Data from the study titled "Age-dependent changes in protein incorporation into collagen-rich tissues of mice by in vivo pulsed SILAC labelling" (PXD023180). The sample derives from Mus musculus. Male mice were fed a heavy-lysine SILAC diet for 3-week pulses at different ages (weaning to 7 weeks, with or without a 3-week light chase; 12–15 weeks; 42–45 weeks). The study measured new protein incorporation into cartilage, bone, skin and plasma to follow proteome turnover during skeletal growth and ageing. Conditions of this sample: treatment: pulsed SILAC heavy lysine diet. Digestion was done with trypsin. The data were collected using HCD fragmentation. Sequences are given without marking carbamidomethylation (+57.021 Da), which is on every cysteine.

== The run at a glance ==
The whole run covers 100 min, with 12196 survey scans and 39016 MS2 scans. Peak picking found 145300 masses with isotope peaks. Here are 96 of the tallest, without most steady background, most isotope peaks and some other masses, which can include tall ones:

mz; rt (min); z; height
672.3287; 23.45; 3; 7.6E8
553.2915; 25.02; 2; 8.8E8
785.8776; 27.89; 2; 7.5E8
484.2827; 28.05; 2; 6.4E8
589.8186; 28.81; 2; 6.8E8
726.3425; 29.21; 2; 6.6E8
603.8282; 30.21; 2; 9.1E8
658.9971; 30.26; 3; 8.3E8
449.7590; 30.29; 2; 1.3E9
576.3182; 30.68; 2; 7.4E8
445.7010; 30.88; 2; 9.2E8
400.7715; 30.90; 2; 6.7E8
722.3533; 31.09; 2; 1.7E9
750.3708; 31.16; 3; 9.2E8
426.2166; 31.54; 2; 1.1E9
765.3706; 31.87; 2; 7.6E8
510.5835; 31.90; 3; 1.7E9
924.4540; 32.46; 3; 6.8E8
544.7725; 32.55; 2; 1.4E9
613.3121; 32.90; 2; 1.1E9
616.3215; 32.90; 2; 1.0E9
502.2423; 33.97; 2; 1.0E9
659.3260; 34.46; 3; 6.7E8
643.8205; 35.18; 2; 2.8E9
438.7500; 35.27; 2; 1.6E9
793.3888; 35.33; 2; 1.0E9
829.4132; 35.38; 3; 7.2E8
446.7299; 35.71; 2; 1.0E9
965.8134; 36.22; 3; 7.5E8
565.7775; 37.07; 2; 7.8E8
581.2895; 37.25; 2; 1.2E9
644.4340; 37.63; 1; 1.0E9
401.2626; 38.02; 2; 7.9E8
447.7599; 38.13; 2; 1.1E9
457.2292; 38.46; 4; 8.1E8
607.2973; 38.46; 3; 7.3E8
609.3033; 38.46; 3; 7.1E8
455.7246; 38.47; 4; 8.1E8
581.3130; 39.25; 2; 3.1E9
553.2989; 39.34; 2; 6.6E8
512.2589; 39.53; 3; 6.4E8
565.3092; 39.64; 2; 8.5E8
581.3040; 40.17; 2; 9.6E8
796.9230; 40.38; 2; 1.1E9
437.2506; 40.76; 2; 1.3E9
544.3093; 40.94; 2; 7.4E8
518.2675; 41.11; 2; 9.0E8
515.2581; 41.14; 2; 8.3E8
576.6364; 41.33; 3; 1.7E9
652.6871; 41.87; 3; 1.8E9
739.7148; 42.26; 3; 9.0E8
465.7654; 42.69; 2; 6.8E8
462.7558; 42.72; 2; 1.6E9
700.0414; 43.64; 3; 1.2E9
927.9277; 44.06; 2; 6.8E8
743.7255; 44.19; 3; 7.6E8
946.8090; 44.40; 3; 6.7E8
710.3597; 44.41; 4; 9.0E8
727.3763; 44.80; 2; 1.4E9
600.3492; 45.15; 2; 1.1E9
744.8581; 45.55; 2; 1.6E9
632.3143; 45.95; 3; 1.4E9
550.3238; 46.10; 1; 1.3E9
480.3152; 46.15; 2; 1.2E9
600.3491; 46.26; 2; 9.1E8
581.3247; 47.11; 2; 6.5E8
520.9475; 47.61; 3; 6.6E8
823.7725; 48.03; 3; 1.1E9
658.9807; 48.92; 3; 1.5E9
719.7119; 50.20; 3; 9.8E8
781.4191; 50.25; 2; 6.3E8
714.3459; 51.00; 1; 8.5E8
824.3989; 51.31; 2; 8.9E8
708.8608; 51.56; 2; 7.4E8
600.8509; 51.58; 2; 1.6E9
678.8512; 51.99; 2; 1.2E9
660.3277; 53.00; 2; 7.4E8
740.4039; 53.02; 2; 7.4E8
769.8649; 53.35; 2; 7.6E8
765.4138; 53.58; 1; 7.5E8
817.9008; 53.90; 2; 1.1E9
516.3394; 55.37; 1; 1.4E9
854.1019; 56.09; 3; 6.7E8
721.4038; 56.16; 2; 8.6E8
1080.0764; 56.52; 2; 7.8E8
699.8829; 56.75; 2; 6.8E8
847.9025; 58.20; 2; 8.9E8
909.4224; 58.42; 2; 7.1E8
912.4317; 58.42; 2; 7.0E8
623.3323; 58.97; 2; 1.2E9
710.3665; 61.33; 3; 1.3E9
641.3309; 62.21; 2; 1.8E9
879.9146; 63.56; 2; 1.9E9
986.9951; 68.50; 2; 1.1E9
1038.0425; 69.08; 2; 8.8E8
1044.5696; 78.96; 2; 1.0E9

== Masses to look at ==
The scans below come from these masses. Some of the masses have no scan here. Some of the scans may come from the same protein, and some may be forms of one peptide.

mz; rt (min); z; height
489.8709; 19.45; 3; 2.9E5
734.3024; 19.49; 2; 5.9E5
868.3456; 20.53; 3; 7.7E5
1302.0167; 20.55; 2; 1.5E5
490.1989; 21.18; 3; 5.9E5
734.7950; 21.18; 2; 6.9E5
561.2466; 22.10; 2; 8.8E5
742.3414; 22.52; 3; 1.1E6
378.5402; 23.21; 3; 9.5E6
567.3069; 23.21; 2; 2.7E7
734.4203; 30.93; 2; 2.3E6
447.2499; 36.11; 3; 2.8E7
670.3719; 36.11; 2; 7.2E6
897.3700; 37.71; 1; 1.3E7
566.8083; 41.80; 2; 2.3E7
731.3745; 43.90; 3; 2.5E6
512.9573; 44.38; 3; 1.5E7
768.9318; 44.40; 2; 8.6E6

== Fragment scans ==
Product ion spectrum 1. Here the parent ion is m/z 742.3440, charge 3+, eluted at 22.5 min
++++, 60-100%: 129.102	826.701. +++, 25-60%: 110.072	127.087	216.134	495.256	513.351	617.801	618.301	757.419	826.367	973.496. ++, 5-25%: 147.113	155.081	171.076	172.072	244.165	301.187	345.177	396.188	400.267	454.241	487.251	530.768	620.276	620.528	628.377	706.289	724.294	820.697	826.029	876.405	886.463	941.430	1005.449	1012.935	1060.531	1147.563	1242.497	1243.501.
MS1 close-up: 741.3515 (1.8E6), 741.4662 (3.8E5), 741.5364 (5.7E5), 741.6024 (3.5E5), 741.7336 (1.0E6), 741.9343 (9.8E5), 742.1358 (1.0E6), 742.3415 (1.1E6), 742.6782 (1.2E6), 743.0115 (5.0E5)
Putative peptide: SKEESNSTGSASSSEEDIRPK (prob. 99%)
From: Dentin matrix acidic phosphoprotein 1 (Dmp1, O55188)
Peaks accounted for:
147.113 → y1+
244.165 → y2+
400.267 → y3+
513.351 → y4+
628.377 → y5+
757.419 → y6+
886.463 → y7+
973.496 → y8+
487.251 → y8++
1060.531 → y9+
530.768 → y9++
1147.563 → y10+
876.405 → y17++
1005.449 → y19++
216.134 → b2+
345.177 → b3+
129.102 → y1-H2O+

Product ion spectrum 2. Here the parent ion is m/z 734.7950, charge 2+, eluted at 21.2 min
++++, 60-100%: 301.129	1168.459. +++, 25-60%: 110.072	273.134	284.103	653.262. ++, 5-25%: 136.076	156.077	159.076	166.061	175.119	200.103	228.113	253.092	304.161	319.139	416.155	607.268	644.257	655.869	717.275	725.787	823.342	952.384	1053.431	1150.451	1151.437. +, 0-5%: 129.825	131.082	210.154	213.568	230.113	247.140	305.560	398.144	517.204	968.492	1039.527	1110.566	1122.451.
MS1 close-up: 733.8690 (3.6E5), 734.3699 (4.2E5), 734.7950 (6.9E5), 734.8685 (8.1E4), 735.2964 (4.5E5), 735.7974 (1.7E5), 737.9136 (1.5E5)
Putative peptide: YHN(deam)TESESSEER (prob. 99%)
From: Dentin matrix acidic phosphoprotein 1 (Dmp1, O55188)
Peaks accounted for:
175.119 → y1+
304.161 → y2+
607.268 → y5+
823.342 → y7+
952.384 → y8+
1053.431 → y9+
1168.459 → y10+
653.262 → y11++
301.129 → b2+
416.155 → b3+
517.204 → b4+
1150.451 → y10-H2O+
1151.437 → y10-NH3+
644.257 → y11-H2O++
398.144 → b3-H2O+
273.134 → a2+
725.787 → parent-H2O++
253.092 → int(HN(deam))
110.072 → immonium H
136.076 → immonium Y

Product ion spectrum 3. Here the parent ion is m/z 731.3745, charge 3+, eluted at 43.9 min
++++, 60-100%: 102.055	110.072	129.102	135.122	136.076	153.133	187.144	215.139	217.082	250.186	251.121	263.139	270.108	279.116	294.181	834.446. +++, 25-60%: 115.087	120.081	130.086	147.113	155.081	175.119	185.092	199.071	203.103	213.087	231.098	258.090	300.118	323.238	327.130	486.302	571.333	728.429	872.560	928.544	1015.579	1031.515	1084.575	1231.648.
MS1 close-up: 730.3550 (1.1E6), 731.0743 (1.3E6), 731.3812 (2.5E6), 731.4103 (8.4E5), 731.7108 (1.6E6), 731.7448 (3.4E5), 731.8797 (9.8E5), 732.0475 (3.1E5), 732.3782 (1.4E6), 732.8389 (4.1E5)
Putative peptide: PSDLRQHERTHSAERPFK with an M+1 precursor (prob. 85%); else anything else (prob. 15%)
Peaks accounted for:
147.113 → y1+
294.181 → y2+
834.446 → y7+
185.092 → b2+
300.118 → b3+
129.102 → y1-H2O+
130.086 → y1-NH3+
102.055 → immonium E
110.072 → immonium H
120.081 → immonium F

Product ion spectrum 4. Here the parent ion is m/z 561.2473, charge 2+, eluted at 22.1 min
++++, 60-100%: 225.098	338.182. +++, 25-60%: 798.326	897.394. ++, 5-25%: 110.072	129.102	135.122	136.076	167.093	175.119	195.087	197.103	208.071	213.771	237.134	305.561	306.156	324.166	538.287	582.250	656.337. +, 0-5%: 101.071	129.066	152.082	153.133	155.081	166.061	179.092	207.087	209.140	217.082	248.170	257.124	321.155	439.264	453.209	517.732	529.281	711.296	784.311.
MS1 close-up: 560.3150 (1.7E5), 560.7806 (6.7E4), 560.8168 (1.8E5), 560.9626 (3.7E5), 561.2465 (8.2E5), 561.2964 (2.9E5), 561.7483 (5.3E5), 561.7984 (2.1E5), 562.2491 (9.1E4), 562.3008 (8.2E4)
Putative peptide: SHVSEEDYR (prob. 99%)
From: Dentin matrix acidic phosphoprotein 1 (Dmp1, O55188)
Peaks accounted for:
175.119 → y1+
338.182 → y2+
453.209 → y3+
582.250 → y4+
711.296 → y5+
798.326 → y6+
897.394 → y7+
517.732 → y8++
225.098 → b2+
324.166 → b3+
784.311 → b7+
321.155 → y2-NH3+
207.087 → b2-H2O+
306.156 → b3-H2O+
197.103 → a2+
209.140 → int(HV-CO)
217.082 → int(SE)
237.134 → int(HV)
110.072 → immonium H
136.076 → immonium Y

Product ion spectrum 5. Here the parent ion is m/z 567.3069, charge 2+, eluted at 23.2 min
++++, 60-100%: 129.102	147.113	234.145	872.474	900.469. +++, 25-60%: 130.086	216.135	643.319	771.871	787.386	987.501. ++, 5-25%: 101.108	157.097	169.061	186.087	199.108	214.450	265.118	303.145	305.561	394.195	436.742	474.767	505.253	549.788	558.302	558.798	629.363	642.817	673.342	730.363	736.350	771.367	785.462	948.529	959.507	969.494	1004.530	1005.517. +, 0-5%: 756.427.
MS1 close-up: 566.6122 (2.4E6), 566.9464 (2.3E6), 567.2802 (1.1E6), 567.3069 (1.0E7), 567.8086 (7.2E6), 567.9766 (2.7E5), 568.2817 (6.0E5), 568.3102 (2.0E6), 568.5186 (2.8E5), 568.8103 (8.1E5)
Putative peptide: GQYRPAGGLSK (prob. 99%)
From: Dentin matrix acidic phosphoprotein 1 (Dmp1, O55188)
Peaks accounted for:
147.113 → y1+
234.145 → y2+
629.363 → y7+
785.462 → y8+
948.529 → y9+
474.767 → y9++
186.087 → b2+
505.253 → b4+
673.342 → b6+
730.363 → b7+
787.386 → b8+
394.195 → b8++
900.469 → b9+
987.501 → b10+
129.102 → y1-H2O+
130.086 → y1-NH3+
216.135 → y2-H2O+
169.061 → b2-NH3+
969.494 → b10-H2O+
872.474 → a9+
959.507 → a10+
558.302 → parent-H2O++
558.798 → parent-NH3++
101.108 → immonium K

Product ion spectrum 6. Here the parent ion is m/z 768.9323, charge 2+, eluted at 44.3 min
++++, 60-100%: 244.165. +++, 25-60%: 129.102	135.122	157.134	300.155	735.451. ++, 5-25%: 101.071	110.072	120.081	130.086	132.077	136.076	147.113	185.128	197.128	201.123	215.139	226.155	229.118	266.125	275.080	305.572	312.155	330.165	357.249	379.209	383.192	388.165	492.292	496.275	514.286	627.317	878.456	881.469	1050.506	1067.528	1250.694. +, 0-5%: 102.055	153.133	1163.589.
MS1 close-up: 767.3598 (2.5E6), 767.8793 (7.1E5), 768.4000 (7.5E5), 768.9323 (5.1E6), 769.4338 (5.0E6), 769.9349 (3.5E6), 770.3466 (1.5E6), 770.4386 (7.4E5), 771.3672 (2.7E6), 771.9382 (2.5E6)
Putative peptide: ALDLTMR(cit)HQILPK (prob. 90%)
From: Cytochrome b-c1 complex subunit 7 (Uqcrb, Q9D855)
Peaks accounted for:
147.113 → y1+
244.165 → y2+
357.249 → y3+
735.451 → y6+
185.128 → b2+
300.155 → b3+
514.286 → b5+
1067.528 → b9+
129.102 → y1-H2O+
130.086 → y1-NH3+
226.155 → y2-H2O+
496.275 → b5-H2O+
627.317 → b6-H2O+
1050.506 → b9-NH3+
1163.589 → b10-NH3+
157.134 → a2+
197.128 → int(LT-H2O)
201.123 → int(LD-CO)
215.139 → int(LT)
229.118 → int(LD)
266.125 → int(HQ)
312.155 → int(DLT-H2O)
330.165 → int(DLT)
379.209 → int(HQI)
492.292 → int(HQIL)
101.071 → immonium Q
110.072 → immonium H

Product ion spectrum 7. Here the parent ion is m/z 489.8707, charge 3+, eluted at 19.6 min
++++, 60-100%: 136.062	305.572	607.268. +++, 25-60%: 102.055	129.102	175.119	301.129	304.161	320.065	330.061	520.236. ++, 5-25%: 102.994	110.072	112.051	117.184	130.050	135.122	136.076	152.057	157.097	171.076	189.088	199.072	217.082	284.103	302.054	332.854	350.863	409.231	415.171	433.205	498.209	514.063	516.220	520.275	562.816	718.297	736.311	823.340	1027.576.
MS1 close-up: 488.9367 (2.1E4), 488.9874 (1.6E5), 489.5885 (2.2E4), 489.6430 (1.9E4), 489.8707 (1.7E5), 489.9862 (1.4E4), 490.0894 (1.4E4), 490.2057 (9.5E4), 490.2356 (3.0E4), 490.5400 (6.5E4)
Against scan 2, the neutral mass is about 0.99 Da lighter. Recurring here: that scan's b2+, y1+, y2+, y5+ and y7+. Moved by the same mass: that scan's b3+ to 415.171, b4+ to 516.220.
Putative peptide: YHNTESESSEER (prob. 99%)
From: Dentin matrix acidic phosphoprotein 1 (Dmp1, O55188)
Peaks accounted for:
175.119 → y1+
304.161 → y2+
433.205 → y3+
520.236 → y4+
607.268 → y5+
736.311 → y6+
823.340 → y7+
301.129 → b2+
415.171 → b3+
516.220 → b4+
718.297 → y6-H2O+
498.209 → b4-H2O+
102.055 → immonium E
110.072 → immonium H
136.076 → immonium Y

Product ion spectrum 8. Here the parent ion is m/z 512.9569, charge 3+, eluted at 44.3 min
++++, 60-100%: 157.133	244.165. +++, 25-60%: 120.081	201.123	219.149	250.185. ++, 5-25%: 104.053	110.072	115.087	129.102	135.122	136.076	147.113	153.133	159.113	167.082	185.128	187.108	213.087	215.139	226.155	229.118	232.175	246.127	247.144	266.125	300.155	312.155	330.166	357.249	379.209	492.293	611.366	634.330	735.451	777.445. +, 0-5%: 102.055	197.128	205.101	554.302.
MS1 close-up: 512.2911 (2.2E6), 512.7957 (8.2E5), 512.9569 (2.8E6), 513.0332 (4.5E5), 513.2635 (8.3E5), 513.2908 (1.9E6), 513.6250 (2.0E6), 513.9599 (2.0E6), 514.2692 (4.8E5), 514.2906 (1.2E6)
Same neutral mass as scan 6, at another charge and at about the same time. The peaks in common include scan 6's b2+, b3+, y1+, y2+, y3+ and y6+.
Putative peptide: ALDLTMR(cit)HQILPK (prob. 90%)
From: Cytochrome b-c1 complex subunit 7 (Uqcrb, Q9D855)
Peaks accounted for:
147.113 → y1+
244.165 → y2+
357.249 → y3+
735.451 → y6+
185.128 → b2+
300.155 → b3+
129.102 → y1-H2O+
226.155 → y2-H2O+
554.302 → y9-NH3++
157.133 → a2+
197.128 → int(LT-H2O)
201.123 → int(LD-CO)
215.139 → int(LT)
229.118 → int(LD)
266.125 → int(HQ)
312.155 → int(DLT-H2O)
330.166 → int(DLT)
379.209 → int(HQI)
492.293 → int(HQIL)
104.053 → immonium M
110.072 → immonium H

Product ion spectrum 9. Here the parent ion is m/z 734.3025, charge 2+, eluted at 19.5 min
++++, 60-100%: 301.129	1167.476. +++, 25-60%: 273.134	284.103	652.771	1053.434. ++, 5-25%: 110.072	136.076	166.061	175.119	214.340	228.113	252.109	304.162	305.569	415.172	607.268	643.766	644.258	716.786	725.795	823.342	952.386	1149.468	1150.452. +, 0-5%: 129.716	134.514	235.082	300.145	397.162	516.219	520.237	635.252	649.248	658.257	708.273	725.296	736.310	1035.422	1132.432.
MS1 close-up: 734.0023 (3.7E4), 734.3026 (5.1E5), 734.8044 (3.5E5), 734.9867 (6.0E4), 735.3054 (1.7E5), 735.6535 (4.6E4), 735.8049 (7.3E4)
Same neutral mass as scan 7, in a different charge state and at about the same time. The peaks in common include that scan's b3+, b4+, y1+, y2+, y4+, y5+, y6+ and y7+.
Putative peptide: YHNTESESSEER (prob. 99%)
From: Dentin matrix acidic phosphoprotein 1 (Dmp1, O55188)
Peaks accounted for:
175.119 → y1+
304.162 → y2+
520.237 → y4+
607.268 → y5+
736.310 → y6+
823.342 → y7+
952.386 → y8+
1053.434 → y9+
1167.476 → y10+
652.771 → y11++
301.129 → b2+
415.172 → b3+
516.219 → b4+
1035.422 → y9-H2O+
1149.468 → y10-H2O+
1150.452 → y10-NH3+
643.766 → y11-H2O++
644.258 → y11-NH3++
397.162 → b3-H2O+
273.134 → a2+
725.296 → parent-H2O++
725.795 → parent-NH3++
252.109 → int(HN)
110.072 → immonium H
136.076 → immonium Y

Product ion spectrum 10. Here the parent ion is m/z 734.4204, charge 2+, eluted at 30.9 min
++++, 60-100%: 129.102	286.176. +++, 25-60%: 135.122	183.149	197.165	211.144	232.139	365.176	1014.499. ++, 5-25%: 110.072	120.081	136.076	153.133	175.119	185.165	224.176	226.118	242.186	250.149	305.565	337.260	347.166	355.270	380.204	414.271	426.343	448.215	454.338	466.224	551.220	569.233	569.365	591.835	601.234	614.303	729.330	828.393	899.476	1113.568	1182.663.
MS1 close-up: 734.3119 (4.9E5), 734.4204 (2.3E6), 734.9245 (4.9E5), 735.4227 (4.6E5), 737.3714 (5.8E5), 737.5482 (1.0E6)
Putative peptide: KLIVDAYHNKPIG (prob. 99%)
From: Dentin matrix acidic phosphoprotein 1 (Dmp1, O55188)
Peaks accounted for:
286.176 → y3+
414.271 → y4+
899.476 → y8+
1014.499 → y9+
1113.568 → y10+
242.186 → b2+
355.270 → b3+
454.338 → b4+
569.365 → b5+
1182.663 → b10+
591.835 → b10++
224.176 → b2-H2O+
337.260 → b3-H2O+
426.343 → a4+
380.204 → int(HNK)
110.072 → immonium H
136.076 → immonium Y

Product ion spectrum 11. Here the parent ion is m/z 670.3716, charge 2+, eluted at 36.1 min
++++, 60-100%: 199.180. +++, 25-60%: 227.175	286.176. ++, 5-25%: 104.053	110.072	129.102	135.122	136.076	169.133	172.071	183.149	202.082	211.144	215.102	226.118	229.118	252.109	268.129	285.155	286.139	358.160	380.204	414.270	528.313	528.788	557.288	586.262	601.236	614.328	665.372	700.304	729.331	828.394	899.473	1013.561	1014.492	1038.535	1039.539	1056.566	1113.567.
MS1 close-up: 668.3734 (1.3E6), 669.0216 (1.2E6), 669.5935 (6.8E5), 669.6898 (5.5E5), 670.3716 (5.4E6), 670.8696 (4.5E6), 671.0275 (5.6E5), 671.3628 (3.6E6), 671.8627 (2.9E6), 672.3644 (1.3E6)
Against scan 10, this peptide measures about 128.10 Da lighter. Recurring here: that scan's y3+, y4+, y8+, y9+ and y10+. Moved by the same mass: scan 10's b3+ to 227.175 (b2+ here).
Putative peptide: LIVDAYHNKPIG (prob. 99%)
From: Dentin matrix acidic phosphoprotein 1 (Dmp1, O55188)
Peaks accounted for:
286.176 → y3+
414.270 → y4+
528.313 → y5+
665.372 → y6+
899.473 → y8+
1014.492 → y9+
1113.567 → y10+
557.288 → y10++
227.175 → b2+
199.180 → a2+
183.149 → int(PI-CO)
211.144 → int(PI)
215.102 → int(VD)
252.109 → int(HN)
286.139 → int(VDA)
380.204 → int(HNK)
110.072 → immonium H
136.076 → immonium Y

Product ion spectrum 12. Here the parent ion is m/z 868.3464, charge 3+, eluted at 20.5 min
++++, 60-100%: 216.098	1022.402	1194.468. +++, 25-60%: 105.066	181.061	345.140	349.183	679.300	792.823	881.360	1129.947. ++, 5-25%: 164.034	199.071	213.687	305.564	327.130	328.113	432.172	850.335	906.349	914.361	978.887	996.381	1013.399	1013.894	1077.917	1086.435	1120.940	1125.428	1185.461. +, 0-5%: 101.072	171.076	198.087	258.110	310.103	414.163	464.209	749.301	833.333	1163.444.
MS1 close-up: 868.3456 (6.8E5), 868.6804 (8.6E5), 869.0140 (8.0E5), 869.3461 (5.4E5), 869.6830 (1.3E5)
Putative peptide: SQESQSEQDSRSEEDSDSQDSSR (prob. 99%)
From: Dentin matrix acidic phosphoprotein 1 (Dmp1, O55188)
Peaks accounted for:
349.183 → y3+
464.209 → y4+
679.300 → y6+
881.360 → y8+
996.381 → y9+
1125.428 → y10+
749.301 → y13++
792.823 → y14++
850.335 → y15++
914.361 → y16++
978.887 → y17++
1022.402 → y18++
1086.435 → y19++
1129.947 → y20++
1194.468 → y21++
216.098 → b2+
345.140 → b3+
432.172 → b4+
1013.399 → y18-H2O++
1013.894 → y18-NH3++
1077.917 → y19-NH3++
1120.940 → y20-H2O++
1185.461 → y21-H2O++
198.087 → b2-H2O+
199.071 → b2-NH3+
327.130 → b3-H2O+
328.113 → b3-NH3+
414.163 → b4-H2O+
258.110 → int(QE)
101.072 → immonium Q

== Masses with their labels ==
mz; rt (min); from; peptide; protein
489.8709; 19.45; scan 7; YHNTESESSEER; Dmp1
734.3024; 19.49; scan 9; YHNTESESSEER; Dmp1
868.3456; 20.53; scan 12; SQESQSEQDSRSEEDSDSQDSSR; Dmp1
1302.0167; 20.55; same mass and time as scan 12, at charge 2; SQESQSEQDSRSEEDSDSQDSSR; Dmp1
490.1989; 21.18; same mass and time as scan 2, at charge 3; YHN(deam)TESESSEER; Dmp1
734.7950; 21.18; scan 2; YHN(deam)TESESSEER; Dmp1
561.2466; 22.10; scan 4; SHVSEEDYR; Dmp1
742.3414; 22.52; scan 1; SKEESNSTGSASSSEEDIRPK; Dmp1
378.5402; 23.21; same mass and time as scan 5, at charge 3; GQYRPAGGLSK; Dmp1
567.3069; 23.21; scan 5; GQYRPAGGLSK; Dmp1
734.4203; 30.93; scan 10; KLIVDAYHNKPIG; Dmp1
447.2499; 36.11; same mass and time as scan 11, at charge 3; LIVDAYHNKPIG; Dmp1
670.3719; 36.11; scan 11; LIVDAYHNKPIG; Dmp1
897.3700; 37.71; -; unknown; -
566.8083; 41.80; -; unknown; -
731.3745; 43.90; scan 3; PSDLRQHERTHSAERPFK with an M+1 precursor; -
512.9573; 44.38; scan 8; ALDLTMR(cit)HQILPK; Uqcrb
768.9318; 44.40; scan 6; ALDLTMR(cit)HQILPK; Uqcrb

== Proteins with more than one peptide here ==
- Scans 1, 2, 4, 5, 7, 9, 10, 11 and 12: 7 peptides of Dentin matrix acidic phosphoprotein 1 (Dmp1, O55188). These scans cover residues 22-33, 80-90, 266-274, 429-472 and 480-492 of its 503 residues.